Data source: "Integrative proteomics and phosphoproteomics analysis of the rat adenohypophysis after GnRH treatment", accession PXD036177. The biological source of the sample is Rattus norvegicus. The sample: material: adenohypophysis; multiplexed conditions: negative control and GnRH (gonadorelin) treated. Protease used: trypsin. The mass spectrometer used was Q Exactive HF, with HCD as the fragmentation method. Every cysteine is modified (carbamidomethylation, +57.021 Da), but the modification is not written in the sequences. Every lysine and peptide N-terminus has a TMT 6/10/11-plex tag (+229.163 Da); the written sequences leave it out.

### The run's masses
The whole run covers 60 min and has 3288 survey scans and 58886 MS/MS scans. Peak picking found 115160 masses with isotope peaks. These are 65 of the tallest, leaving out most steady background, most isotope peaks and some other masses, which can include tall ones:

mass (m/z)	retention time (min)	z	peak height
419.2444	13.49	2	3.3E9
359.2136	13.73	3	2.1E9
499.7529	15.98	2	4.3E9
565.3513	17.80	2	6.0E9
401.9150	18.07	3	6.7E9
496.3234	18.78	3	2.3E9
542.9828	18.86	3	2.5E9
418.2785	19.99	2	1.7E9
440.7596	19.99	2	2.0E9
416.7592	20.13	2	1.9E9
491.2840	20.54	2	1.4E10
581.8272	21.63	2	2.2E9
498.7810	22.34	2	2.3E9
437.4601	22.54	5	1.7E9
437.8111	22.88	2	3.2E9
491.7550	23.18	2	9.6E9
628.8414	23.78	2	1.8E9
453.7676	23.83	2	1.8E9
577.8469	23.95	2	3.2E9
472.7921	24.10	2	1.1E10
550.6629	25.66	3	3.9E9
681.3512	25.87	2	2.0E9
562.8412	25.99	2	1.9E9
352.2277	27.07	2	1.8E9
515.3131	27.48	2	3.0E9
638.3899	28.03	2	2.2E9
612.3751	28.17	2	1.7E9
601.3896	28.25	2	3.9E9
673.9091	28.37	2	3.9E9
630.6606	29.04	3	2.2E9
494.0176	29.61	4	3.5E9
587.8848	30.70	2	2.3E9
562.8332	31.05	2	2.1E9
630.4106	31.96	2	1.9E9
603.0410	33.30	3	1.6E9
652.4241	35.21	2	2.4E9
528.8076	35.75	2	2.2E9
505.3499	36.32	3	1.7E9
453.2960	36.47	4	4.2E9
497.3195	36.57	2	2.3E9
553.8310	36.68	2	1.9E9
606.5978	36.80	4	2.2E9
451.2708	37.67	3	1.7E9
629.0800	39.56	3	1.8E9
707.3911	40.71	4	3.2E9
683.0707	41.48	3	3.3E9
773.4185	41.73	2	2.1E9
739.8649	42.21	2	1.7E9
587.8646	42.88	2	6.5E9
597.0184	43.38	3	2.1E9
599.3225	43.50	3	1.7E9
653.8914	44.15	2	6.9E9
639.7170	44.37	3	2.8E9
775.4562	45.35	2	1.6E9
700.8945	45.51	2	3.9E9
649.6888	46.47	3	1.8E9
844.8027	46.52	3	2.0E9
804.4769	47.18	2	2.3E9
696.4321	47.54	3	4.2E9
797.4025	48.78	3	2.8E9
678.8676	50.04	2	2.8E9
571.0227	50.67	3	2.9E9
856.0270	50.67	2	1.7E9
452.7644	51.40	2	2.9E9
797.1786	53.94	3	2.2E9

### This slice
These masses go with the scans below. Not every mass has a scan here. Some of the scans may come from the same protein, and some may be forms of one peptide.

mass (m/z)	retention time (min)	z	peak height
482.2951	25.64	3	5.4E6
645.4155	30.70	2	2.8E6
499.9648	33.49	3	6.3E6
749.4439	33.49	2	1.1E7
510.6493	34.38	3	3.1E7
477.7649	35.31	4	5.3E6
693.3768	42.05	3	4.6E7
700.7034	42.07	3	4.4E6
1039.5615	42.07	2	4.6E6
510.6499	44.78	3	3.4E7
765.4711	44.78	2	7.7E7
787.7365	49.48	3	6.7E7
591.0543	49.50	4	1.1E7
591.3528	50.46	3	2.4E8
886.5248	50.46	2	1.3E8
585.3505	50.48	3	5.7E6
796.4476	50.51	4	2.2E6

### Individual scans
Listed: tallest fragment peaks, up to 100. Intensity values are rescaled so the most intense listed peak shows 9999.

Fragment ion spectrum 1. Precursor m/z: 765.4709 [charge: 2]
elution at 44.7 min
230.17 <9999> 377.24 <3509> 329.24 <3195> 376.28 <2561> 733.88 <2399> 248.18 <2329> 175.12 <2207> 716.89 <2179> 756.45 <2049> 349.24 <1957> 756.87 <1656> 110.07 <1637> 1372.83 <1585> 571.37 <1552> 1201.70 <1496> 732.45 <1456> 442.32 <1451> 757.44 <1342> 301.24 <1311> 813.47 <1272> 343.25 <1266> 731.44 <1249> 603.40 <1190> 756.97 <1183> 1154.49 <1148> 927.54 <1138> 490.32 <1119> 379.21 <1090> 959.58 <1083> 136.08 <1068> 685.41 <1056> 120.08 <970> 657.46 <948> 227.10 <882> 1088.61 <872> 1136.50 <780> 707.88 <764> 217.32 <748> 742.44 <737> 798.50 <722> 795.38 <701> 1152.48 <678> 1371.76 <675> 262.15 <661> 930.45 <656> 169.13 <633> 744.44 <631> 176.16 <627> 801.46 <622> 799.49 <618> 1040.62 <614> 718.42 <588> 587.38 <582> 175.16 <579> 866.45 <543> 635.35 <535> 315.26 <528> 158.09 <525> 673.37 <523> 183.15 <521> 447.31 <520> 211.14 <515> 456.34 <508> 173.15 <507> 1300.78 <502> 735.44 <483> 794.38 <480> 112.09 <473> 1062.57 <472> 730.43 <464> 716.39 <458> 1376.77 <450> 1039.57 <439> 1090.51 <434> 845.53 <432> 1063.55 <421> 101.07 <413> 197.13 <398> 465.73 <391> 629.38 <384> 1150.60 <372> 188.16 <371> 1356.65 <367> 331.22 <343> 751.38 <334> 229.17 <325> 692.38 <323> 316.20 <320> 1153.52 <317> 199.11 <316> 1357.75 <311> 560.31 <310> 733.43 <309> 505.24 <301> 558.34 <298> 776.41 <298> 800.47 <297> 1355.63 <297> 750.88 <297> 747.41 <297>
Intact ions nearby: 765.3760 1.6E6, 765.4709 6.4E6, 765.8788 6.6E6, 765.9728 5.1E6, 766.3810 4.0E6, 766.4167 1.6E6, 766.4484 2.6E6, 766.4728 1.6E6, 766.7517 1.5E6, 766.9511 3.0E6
Leading candidate: VLENIELNK (almost certain, 99%)
From: Eukaryotic translation initiation factor 3 subunit L (Eif3l, A0A8I5ZLD0)
Annotation:
| m/z | ion |
|---|---|
| 230.17 | cleaved tag |
| 301.24 | a1 |
| 329.24 | b1 |
| 376.28 | y1 |
| 442.32 | b2 |
| 490.32 | y2 |
| 571.37 | b3 |
| 603.40 | y3 |
| 685.41 | b4 |
| 732.45 | y4 |
| 756.97 | precursor-NH3^2 |
| 798.50 | b5 |
| 845.53 | y5 |
| 927.54 | b6 |
| 959.58 | y6 |
| 1040.62 | b7 |
| 1088.61 | y7 |
| 1201.70 | y8 |

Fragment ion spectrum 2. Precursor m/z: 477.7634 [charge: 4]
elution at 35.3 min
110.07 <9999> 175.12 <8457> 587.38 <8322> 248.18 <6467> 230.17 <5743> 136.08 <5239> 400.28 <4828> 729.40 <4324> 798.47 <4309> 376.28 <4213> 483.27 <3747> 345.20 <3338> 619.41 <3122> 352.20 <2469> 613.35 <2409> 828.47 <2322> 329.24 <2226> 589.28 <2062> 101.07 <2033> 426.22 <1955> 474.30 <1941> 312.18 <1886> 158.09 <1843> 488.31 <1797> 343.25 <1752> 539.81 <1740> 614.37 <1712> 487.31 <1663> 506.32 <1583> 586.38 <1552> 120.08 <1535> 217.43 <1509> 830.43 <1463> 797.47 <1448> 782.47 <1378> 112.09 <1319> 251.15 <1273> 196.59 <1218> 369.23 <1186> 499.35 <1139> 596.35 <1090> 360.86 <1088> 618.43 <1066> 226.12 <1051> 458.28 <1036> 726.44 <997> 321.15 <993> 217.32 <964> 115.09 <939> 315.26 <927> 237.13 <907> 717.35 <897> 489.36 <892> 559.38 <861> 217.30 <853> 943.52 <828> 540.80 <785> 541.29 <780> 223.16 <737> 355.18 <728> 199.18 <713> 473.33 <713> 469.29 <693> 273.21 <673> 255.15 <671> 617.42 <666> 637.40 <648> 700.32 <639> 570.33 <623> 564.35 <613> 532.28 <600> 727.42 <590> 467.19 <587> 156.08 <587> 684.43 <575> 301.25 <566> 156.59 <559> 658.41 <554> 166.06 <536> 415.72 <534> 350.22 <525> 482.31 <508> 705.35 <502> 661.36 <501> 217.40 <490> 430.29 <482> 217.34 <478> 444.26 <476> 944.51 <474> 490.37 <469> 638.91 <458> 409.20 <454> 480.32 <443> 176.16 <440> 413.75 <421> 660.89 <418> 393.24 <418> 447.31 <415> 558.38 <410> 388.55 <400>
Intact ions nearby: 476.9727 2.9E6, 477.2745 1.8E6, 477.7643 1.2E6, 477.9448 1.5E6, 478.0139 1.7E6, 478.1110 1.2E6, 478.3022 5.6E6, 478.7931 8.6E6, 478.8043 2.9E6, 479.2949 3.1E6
Leading candidate: no peptide assigned

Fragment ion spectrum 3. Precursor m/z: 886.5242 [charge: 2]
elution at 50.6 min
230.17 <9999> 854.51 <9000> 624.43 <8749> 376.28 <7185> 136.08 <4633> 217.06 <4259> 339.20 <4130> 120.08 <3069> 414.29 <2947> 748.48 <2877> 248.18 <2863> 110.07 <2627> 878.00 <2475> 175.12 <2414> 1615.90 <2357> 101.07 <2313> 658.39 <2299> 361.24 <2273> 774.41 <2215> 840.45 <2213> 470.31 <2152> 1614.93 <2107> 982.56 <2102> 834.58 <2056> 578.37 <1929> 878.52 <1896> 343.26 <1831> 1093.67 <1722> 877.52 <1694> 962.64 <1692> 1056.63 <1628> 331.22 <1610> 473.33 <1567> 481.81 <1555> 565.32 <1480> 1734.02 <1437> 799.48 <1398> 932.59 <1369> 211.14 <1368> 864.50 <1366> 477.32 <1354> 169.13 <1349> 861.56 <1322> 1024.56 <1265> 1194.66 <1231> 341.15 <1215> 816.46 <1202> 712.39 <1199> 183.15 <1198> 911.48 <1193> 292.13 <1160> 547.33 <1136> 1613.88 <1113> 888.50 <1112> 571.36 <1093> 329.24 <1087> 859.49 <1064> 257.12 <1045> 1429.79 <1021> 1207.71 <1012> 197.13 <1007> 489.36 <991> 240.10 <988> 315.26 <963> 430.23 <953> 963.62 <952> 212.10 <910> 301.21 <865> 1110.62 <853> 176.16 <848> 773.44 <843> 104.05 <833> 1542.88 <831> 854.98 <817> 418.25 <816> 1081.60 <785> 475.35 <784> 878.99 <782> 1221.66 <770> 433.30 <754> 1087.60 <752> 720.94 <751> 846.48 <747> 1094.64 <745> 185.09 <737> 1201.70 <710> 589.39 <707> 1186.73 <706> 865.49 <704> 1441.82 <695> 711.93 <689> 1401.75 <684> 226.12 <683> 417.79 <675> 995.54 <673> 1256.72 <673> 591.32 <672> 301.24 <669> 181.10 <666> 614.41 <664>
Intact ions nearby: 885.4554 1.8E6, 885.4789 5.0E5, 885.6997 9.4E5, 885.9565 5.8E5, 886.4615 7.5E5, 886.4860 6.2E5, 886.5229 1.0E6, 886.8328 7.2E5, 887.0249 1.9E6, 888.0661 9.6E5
Leading candidate: TSFFQALGITTK (almost certain, 99%)
From: Large ribosomal subunit protein uL10 (Rplp0, P19945)
Annotation:
| m/z | ion |
|---|---|
| 101.07 | Q immonium |
| 120.08 | F immonium |
| 230.17 | cleaved tag |
| 331.22 | b1 |
| 376.28 | y1 |
| 418.25 | b2 |
| 477.32 | y2 |
| 565.32 | b3 |
| 578.37 | y3 |
| 712.39 | b4 |
| 748.48 | y5 |
| 840.45 | b5 |
| 861.56 | y6 |
| 877.52 | precursor-H2O^2 |
| 878.00 | precursor-NH3^2 |
| 911.48 | b6 |
| 932.59 | y7 |
| 1024.56 | b7 |
| 1081.60 | b8 |
| 1194.66 | b9 |
| 1441.82 | y11 |

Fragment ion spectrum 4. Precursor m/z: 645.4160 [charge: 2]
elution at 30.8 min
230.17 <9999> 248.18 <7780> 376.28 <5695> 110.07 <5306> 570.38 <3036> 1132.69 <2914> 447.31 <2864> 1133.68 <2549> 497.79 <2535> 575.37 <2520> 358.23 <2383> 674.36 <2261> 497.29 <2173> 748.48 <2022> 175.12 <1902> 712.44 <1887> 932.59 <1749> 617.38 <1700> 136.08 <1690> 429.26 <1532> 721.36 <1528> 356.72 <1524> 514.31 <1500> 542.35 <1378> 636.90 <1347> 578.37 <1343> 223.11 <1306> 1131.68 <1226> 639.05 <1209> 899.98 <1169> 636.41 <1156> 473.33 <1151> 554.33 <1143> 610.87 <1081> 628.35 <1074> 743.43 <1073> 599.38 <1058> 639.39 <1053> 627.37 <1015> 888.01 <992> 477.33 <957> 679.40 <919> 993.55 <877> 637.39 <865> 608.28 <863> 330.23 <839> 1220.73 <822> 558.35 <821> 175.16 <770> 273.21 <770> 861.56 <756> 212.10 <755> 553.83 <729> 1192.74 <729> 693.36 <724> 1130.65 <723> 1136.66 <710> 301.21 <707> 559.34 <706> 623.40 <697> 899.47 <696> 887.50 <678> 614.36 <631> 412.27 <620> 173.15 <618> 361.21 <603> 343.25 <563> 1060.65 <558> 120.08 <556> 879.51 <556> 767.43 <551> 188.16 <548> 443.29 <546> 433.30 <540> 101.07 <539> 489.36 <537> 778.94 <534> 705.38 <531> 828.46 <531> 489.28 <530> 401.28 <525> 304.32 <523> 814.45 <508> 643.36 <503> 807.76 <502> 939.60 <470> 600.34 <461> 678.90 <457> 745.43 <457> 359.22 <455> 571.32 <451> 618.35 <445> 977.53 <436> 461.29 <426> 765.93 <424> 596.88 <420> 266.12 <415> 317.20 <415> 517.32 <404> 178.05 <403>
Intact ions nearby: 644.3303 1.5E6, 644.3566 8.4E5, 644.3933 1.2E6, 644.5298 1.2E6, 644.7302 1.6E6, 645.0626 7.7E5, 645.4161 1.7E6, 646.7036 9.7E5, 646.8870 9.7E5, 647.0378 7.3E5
Compared with scan 3, this peptide measures about 482.22 Da lighter. Recurring here: that scan's y1, y2, y3, y5, y6 and y7. Moved by the same mass: scan 3's b5 to 358.23 (b1 here), b6 to 429.26 (b2 here), b7 to 542.35 (b3 here), b8 to 599.38 (b4 here), b9 to 712.44 (b5 here).
Leading candidate: QALGITTK (almost certain, 99%)
From: Large ribosomal subunit protein uL10 (Rplp0, P19945)
Annotation:
| m/z | ion |
|---|---|
| 101.07 | Q immonium |
| 230.17 | cleaved tag |
| 330.23 | a1 |
| 358.23 | b1 |
| 376.28 | y1 |
| 401.28 | a2 |
| 429.26 | b2 |
| 477.33 | y2 |
| 542.35 | b3 |
| 578.37 | y3 |
| 599.38 | b4 |
| 636.41 | precursor-H2O^2 |
| 636.90 | precursor-NH3^2 |
| 712.44 | b5 |
| 748.48 | y5 |
| 861.56 | y6 |
| 932.59 | y7 |

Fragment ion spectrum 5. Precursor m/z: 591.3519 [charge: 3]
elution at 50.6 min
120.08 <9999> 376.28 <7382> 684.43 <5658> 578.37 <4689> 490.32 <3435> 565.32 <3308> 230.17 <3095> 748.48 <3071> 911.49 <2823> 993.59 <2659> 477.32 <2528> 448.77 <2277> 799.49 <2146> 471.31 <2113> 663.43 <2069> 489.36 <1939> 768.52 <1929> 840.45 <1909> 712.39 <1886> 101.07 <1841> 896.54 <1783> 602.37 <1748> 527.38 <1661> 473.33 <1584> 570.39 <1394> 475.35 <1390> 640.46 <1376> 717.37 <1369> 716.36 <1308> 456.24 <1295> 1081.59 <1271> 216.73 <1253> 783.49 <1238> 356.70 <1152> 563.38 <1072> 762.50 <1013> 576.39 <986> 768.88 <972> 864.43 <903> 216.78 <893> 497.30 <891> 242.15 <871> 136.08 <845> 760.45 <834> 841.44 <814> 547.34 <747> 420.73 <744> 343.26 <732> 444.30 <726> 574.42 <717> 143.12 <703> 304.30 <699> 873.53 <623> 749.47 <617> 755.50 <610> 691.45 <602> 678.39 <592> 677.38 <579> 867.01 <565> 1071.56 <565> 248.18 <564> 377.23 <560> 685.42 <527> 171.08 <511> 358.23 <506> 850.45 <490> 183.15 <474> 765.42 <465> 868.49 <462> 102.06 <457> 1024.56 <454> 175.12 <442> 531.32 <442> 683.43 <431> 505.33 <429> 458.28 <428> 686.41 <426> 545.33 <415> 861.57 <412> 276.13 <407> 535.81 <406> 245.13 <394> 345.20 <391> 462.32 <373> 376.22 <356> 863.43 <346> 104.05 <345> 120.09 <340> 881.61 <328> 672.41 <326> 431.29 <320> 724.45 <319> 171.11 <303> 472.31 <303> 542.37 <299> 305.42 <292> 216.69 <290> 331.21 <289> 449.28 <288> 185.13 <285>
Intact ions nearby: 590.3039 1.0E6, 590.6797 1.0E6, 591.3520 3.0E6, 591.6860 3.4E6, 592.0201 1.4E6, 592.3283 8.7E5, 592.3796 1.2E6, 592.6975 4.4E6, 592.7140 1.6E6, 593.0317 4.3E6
The same neutral mass as scan 3, at another charge and at about the same time. Recurring here: that scan's b6, b7, b8, y1, y2, y3, y5 and y6.
Leading candidate: TSFFQALGITTK (almost certain, 99%)
From: Large ribosomal subunit protein uL10 (Rplp0, P19945)
Annotation:
| m/z | ion |
|---|---|
| 101.07 | Q immonium |
| 120.08 | F immonium |
| 230.17 | cleaved tag |
| 242.15 | internal ALG |
| 331.21 | b1 |
| 376.28 | y1 |
| 431.29 | y6^2 |
| 477.32 | y2 |
| 565.32 | b3 |
| 578.37 | y3 |
| 691.45 | y4 |
| 712.39 | b4 |
| 748.48 | y5 |
| 840.45 | b5 |
| 861.57 | y6 |
| 911.49 | b6 |
| 1024.56 | b7 |
| 1081.59 | b8 |

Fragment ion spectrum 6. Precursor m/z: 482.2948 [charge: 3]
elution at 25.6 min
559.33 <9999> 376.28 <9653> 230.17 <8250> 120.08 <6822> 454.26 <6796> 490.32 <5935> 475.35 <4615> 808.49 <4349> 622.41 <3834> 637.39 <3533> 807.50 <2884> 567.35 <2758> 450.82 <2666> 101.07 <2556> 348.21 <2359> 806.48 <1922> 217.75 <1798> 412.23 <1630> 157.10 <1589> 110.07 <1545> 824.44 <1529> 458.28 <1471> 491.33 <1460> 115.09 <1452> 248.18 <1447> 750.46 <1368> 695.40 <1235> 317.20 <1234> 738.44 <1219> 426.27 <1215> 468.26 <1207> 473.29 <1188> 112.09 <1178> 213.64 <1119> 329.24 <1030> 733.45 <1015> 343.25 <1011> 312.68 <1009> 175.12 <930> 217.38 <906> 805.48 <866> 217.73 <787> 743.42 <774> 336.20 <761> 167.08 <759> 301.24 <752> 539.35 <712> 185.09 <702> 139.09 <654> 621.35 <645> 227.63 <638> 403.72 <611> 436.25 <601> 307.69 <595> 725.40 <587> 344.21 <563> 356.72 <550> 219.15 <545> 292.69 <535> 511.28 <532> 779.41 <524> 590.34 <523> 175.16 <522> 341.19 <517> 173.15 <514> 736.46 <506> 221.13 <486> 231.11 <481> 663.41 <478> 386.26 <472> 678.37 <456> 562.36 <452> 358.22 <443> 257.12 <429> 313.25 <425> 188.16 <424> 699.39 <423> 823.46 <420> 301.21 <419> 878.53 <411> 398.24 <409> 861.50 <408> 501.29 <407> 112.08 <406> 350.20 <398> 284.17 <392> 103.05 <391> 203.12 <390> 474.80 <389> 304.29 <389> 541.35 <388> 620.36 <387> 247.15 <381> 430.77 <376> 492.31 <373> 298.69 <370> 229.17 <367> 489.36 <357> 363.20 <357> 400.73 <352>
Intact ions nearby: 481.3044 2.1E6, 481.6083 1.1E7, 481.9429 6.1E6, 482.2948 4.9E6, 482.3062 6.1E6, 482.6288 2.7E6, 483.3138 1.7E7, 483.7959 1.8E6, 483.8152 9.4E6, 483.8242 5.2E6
Leading candidate: SHIQQFVK (almost certain, 99%)
From: NEDD4-binding protein 1 (N4bp1, D3ZT79)
Annotation:
| m/z | ion |
|---|---|
| 101.07 | Q immonium |
| 110.07 | H immonium |
| 120.08 | F immonium |
| 227.63 | b2^2 |
| 230.17 | cleaved tag |
| 284.17 | b3^2 |
| 317.20 | b1 |
| 348.21 | b4^2 |
| 376.28 | y1 |
| 403.72 | b5-NH3^2 |
| 412.23 | b5^2 |
| 426.27 | a2 |
| 436.25 | b2-H2O |
| 454.26 | b2 |
| 475.35 | y2 |
| 539.35 | a3 |
| 567.35 | b3 |
| 622.41 | y3 |
| 678.37 | b4-NH3 |
| 695.40 | b4 |
| 733.45 | y4-NH3 |
| 750.46 | y4 |
| 823.46 | b5 |
| 861.50 | y5-NH3 |
| 878.53 | y5 |

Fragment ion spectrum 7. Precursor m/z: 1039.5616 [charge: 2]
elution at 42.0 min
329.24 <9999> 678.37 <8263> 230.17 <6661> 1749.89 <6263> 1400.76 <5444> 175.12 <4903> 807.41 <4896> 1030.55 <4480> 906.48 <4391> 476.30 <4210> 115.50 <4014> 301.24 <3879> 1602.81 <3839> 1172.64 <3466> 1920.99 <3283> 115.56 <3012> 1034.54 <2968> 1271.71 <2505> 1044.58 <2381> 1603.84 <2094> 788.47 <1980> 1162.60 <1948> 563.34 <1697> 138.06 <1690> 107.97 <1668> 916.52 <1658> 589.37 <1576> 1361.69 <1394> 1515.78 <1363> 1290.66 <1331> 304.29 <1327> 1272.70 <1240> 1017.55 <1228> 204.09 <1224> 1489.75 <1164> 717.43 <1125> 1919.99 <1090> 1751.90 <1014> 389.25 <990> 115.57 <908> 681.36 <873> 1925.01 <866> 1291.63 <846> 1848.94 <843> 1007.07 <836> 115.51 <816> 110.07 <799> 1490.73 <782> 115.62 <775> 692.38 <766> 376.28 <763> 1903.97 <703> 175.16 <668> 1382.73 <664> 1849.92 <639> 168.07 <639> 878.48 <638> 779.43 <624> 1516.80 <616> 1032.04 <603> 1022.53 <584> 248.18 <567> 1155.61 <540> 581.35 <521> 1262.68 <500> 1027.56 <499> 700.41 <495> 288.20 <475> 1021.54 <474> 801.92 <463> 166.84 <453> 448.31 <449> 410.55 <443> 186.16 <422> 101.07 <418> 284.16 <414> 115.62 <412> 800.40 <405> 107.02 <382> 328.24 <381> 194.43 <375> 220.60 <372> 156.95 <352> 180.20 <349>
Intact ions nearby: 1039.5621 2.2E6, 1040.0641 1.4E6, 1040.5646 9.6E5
Leading candidate: VFSDEVQQQAQLSTIR (almost certain, 99%)
From: Eukaryotic translation initiation factor 3 subunit L (Eif3l, A0A8I5ZLD0)
Annotation:
| m/z | ion |
|---|---|
| 101.07 | Q immonium |
| 175.12 | y1 |
| 230.17 | cleaved tag |
| 288.20 | y2 |
| 301.24 | a1 |
| 329.24 | b1 |
| 389.25 | y3 |
| 448.31 | a2 |
| 476.30 | b2 |
| 563.34 | b3 |
| 589.37 | y5 |
| 678.37 | b4 |
| 692.38 | y12-NH3^2 |
| 700.41 | y6-NH3 |
| 717.43 | y6 |
| 788.47 | y7 |
| 801.92 | y14^2 |
| 807.41 | b5 |
| 906.48 | b6 |
| 916.52 | y8 |
| 1027.56 | y9-NH3 |
| 1030.55 | precursor-H2O^2 |
| 1034.54 | b7 |
| 1044.58 | y9 |
| 1155.61 | y10-NH3 |
| 1162.60 | b8 |
| 1172.64 | y10 |
| 1271.71 | y11 |
| 1290.66 | b9 |
| 1361.69 | b10 |
| 1382.73 | y12-H2O |
| 1400.76 | y12 |
| 1489.75 | b11 |
| 1515.78 | y13 |
| 1749.89 | y15 |

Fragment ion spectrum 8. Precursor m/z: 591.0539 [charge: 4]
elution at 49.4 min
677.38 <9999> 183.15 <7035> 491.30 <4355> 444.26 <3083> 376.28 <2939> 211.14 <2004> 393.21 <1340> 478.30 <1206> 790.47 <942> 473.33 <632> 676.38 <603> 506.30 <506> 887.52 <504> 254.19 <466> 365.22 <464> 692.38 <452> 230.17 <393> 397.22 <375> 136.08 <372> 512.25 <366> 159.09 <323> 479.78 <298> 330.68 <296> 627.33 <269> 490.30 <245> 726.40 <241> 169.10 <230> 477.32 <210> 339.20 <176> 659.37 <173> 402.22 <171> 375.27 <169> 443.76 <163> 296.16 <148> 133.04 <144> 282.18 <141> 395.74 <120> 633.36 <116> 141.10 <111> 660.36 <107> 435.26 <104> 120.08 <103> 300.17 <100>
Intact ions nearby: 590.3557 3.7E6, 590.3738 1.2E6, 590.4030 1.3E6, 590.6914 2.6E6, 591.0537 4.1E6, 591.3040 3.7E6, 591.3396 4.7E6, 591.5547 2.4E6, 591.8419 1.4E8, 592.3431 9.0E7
Leading candidate: GDPQVYEELFSYACPK (highly likely, 90%)
From: Eukaryotic translation initiation factor 3 subunit L (Eif3l, A0A8I5ZLD0)
Annotation:
| m/z | ion |
|---|---|
| 120.08 | F immonium |
| 133.04 | C(cam) immonium |
| 136.08 | Y immonium |
| 230.17 | cleaved tag |
| 376.28 | y1 |
| 402.22 | b2 |
| 473.33 | y2 |
| 627.33 | b4 |
| 633.36 | y3 |
| 726.40 | b5 |

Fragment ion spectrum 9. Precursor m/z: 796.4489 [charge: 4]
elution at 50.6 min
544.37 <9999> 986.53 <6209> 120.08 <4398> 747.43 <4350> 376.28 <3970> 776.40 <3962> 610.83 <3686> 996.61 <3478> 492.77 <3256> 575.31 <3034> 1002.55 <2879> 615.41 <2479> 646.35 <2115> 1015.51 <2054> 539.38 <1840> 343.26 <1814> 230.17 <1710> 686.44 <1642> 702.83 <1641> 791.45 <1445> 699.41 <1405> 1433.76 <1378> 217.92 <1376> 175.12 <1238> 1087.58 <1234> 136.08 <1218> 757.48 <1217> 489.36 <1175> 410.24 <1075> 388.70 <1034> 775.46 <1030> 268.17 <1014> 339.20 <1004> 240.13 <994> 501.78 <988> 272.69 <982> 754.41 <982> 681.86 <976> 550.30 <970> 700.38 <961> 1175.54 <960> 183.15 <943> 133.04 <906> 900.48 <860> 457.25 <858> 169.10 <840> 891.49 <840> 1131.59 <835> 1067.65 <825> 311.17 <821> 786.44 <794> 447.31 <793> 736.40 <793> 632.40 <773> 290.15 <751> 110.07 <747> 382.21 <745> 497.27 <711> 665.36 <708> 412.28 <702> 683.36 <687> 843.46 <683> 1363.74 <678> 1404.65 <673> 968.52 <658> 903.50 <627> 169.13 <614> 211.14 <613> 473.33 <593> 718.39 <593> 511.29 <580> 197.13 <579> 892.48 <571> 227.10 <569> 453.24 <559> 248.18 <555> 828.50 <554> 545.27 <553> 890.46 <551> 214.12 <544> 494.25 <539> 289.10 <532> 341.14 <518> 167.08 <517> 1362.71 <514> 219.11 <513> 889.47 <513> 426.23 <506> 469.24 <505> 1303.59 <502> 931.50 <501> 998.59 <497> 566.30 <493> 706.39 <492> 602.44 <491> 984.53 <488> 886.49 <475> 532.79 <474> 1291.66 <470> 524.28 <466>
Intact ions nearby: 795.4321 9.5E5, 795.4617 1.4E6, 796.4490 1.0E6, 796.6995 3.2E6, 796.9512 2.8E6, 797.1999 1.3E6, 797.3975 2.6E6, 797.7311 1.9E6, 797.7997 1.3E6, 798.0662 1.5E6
Leading candidate: AFLADPSAFAAAAPVAAATTAAPAAAAAPAK (almost certain, 99%)
From: Large ribosomal subunit protein uL10 (Rplp0, P19945)
Annotation:
| m/z | ion |
|---|---|
| 120.08 | F immonium |
| 214.12 | internal AAA |
| 230.17 | cleaved tag |
| 240.13 | internal AAP |
| 268.17 | internal APV |
| 272.69 | y3^2 |
| 311.17 | internal AAAP |
| 339.20 | internal AAPV |
| 376.28 | y1 |
| 410.24 | internal PVAAA |
| 447.31 | y2 |
| 453.24 | internal PAAAAA |
| 544.37 | y3 |
| 545.27 | internal PSAFAA |
| 615.41 | y4 |
| 632.40 | b4 |
| 686.44 | y5 |
| 747.43 | b5 |
| 757.48 | y6 |
| 931.50 | b7 |
| 984.53 | b8-H2O |
| 996.61 | y9 |
| 1002.55 | b8 |
| 1067.65 | y10 |
| 1131.59 | b9-H2O |
| 1362.71 | b12 |
| 1433.76 | b13 |

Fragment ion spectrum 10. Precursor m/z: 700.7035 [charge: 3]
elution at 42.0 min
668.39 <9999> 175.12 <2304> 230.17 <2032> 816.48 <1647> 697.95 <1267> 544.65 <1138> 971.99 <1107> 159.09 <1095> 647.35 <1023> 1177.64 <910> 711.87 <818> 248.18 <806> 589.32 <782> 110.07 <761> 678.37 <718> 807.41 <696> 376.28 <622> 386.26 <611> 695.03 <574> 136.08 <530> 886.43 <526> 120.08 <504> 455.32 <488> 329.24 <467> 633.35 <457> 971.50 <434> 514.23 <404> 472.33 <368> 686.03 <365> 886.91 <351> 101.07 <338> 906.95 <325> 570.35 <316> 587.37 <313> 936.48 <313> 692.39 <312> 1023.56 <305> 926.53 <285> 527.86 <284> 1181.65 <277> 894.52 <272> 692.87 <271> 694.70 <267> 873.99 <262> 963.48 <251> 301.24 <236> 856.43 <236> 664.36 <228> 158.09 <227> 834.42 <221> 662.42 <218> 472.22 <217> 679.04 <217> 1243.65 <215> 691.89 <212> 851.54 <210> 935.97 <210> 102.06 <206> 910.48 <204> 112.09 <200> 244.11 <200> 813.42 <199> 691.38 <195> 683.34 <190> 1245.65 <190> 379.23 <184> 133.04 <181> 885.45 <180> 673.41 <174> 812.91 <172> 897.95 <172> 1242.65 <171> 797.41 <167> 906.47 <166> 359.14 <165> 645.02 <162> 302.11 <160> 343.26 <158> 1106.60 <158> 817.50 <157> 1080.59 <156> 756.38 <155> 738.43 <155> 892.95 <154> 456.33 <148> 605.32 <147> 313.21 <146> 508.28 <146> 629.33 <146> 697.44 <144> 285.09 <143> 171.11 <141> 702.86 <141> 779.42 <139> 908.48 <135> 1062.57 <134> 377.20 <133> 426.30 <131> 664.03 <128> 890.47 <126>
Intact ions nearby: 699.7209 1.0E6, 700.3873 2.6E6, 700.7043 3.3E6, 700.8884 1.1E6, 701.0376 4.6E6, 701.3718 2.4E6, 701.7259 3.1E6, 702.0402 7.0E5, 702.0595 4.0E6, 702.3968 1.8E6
Leading candidate: unidentified

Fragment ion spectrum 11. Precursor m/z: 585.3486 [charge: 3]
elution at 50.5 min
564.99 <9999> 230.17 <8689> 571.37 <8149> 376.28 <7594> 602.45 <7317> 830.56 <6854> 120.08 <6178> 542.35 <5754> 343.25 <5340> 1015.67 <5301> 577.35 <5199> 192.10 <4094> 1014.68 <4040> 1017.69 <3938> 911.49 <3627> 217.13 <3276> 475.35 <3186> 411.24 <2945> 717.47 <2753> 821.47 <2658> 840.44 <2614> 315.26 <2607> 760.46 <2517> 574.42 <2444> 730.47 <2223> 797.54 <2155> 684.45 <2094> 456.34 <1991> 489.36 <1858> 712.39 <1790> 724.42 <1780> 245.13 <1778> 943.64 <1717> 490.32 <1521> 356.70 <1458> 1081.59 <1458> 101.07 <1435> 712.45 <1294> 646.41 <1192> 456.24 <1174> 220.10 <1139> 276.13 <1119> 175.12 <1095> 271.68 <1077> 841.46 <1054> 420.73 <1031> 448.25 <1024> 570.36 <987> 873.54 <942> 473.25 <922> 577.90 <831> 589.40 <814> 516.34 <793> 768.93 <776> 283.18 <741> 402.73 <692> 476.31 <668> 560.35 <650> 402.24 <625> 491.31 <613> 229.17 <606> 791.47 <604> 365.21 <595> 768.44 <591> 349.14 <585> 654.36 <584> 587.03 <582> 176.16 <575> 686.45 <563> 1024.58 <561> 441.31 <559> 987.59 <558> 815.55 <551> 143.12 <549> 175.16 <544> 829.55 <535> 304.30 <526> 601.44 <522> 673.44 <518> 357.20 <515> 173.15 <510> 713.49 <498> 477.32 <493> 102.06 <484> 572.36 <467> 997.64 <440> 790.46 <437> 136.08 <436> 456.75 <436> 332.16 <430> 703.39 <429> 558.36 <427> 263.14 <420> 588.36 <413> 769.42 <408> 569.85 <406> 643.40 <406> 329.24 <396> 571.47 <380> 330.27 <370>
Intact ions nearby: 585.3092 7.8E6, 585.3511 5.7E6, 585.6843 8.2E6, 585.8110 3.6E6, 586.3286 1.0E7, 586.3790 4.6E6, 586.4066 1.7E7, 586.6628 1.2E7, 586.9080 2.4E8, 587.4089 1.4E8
Against scan 3, the neutral mass is about 18.01 Da lighter. The peaks in common include that scan's b4, b5, b6, b7, b8, y1 and y2. Moved by the same mass: scan 3's y3 to 560.35, y5 to 730.47.
Leading candidate: TSFFQALGIT[Dehydrated]TK (more likely than not, 70%) or TSFFQALGITT[Dehydrated]K (less likely, 20%)
Too few site-determining ions to place the modification firmly.
From: Large ribosomal subunit protein uL10 (Rplp0, P19945)
Annotation (best match):
| m/z | ion |
|---|---|
| 101.07 | Q immonium |
| 120.08 | F immonium |
| 230.17 | cleaved tag |
| 271.68 | y3-H2O^2 |
| 376.28 | y1 |
| 477.32 | y2 |
| 542.35 | y3-H2O |
| 560.35 | y3 |
| 673.44 | y4 |
| 712.39 | b4 |
| 712.45 | y5-H2O |
| 730.47 | y5 |
| 840.44 | b5 |
| 911.49 | b6 |
| 1024.58 | b7 |
| 1081.59 | b8 |

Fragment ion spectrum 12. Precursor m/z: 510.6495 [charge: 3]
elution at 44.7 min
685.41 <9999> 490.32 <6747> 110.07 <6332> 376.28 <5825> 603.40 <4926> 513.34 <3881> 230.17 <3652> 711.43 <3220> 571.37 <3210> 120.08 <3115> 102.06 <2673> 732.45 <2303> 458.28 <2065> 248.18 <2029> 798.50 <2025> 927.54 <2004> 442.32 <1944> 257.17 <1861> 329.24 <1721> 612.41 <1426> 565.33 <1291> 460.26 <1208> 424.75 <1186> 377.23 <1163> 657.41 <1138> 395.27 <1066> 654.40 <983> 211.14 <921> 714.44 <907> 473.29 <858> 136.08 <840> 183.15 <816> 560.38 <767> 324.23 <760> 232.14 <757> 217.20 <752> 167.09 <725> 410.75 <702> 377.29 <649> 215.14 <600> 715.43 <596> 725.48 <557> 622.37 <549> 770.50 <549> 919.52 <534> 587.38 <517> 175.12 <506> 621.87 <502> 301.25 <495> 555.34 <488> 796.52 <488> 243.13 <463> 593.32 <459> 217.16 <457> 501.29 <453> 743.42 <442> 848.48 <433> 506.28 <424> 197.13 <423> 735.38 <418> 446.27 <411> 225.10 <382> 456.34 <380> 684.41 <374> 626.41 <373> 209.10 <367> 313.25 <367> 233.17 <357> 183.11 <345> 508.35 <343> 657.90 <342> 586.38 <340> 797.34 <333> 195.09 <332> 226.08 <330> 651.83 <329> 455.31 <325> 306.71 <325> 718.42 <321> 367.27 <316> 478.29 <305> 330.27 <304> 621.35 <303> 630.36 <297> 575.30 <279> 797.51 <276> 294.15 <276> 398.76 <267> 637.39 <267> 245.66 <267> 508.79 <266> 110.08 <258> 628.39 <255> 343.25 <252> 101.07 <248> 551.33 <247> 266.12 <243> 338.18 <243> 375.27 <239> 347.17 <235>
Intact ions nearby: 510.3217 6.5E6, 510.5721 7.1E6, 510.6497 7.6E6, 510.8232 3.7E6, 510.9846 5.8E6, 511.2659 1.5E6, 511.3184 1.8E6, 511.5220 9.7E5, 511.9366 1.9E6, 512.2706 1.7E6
The same neutral mass as scan 1, in a different charge state and at about the same time. The peaks in common include that scan's b3, b4, b5, b6, y1, y2, y3 and y4.
Leading candidate: VLENIELNK (almost certain, 99%)
From: Eukaryotic translation initiation factor 3 subunit L (Eif3l, A0A8I5ZLD0)
Annotation:
| m/z | ion |
|---|---|
| 102.06 | E immonium |
| 230.17 | cleaved tag |
| 245.66 | y2^2 |
| 301.25 | a1 |
| 329.24 | b1 |
| 376.28 | y1 |
| 442.32 | b2 |
| 473.29 | y2-NH3 |
| 490.32 | y2 |
| 571.37 | b3 |
| 586.38 | y3-NH3 |
| 603.40 | y3 |
| 685.41 | b4 |
| 714.44 | y4-H2O |
| 732.45 | y4 |
| 770.50 | a5 |
| 798.50 | b5 |
| 927.54 | b6 |
Apparently also in the isolation window: VEPVGHAPLLALVHK [z=4] - b2 458.28, y2 513.34, b3 555.34, y3 612.41, b4 654.40, b5 711.43, y4 725.48, y5 796.52, b6 848.48, b7 919.52

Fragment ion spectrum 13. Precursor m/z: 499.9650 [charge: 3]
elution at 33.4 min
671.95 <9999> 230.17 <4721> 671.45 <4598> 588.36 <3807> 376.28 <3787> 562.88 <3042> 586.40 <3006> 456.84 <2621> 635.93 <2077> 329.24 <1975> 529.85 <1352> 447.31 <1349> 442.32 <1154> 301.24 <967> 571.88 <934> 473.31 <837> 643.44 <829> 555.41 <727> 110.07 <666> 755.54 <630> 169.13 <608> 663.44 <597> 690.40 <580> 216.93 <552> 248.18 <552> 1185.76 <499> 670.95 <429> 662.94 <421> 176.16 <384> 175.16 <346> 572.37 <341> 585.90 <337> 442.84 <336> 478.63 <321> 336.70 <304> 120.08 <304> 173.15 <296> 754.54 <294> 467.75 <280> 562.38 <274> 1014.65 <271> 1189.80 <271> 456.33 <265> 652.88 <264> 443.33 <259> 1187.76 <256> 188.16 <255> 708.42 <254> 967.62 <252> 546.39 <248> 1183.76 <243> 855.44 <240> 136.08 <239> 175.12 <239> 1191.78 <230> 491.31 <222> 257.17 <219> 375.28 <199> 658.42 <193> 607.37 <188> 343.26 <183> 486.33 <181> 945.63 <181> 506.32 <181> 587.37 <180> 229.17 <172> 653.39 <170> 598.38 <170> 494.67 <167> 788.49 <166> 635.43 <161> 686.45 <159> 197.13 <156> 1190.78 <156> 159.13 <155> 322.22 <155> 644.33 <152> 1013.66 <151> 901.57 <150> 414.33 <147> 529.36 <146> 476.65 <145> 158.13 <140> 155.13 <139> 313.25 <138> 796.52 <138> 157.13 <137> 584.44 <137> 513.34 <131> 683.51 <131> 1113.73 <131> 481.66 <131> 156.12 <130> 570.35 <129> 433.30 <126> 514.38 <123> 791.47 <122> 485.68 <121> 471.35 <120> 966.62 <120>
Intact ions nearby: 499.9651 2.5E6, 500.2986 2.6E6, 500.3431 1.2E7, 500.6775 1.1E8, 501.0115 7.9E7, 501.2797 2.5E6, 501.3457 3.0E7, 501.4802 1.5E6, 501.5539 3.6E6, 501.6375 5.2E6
Leading candidate: LYTTM[Oxidation]PVAK (highly likely, 90%)
From: Eukaryotic translation initiation factor 3 subunit L (Eif3l, A0A8I5ZLD0)
Annotation:
| m/z | ion |
|---|---|
| 136.08 | Y immonium |
| 230.17 | cleaved tag |
| 322.22 | y4^2 |
| 343.26 | b1 |
| 376.28 | y1 |
| 447.31 | y2 |
| 506.32 | b2 |
| 529.36 | y3-NH3 |
| 546.39 | y3 |
| 607.37 | b3 |
| 643.44 | y4 |
| 690.40 | b4-H2O |
| 708.42 | b4 |
| 855.44 | b5 |

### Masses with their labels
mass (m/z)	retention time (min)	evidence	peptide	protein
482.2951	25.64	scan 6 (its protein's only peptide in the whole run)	SHIQQFVK	N4bp1 (rests on one peptide)
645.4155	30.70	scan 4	QALGITTK	Rplp0
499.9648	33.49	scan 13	LYTTM[Oxidation]PVAK	Eif3l
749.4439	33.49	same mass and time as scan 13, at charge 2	LYTTM[Oxidation]PVAK	Eif3l
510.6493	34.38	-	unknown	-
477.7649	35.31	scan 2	unknown	-
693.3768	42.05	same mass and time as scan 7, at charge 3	VFSDEVQQQAQLSTIR	Eif3l
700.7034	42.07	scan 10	unknown	-
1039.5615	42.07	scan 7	VFSDEVQQQAQLSTIR	Eif3l
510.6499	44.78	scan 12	VLENIELNK	Eif3l
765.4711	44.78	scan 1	VLENIELNK	Eif3l
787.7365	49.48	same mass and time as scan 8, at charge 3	GDPQVYEELFSYACPK	Eif3l
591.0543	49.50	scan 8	GDPQVYEELFSYACPK	Eif3l
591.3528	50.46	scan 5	TSFFQALGITTK	Rplp0
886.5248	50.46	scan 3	TSFFQALGITTK	Rplp0
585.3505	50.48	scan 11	TSFFQALGIT[Dehydrated]TK (site uncertain)	Rplp0
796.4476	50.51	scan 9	AFLADPSAFAAAAPVAAATTAAPAAAAAPAK	Rplp0

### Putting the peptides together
- Scans 1, 7, 8, 12 and 13: 4 peptides of Eukaryotic translation initiation factor 3 subunit L (Eif3l, A0A8I5ZLD0). These scans cover residues 350-358, 461-476, 503-518 and 523-531 of its 621 residues.
- Scans 3, 4, 5, 9 and 11: 3 peptides of Large ribosomal subunit protein uL10 (Rplp0, P19945). These scans cover residues 135-146 and 267-297 of its 317 residues.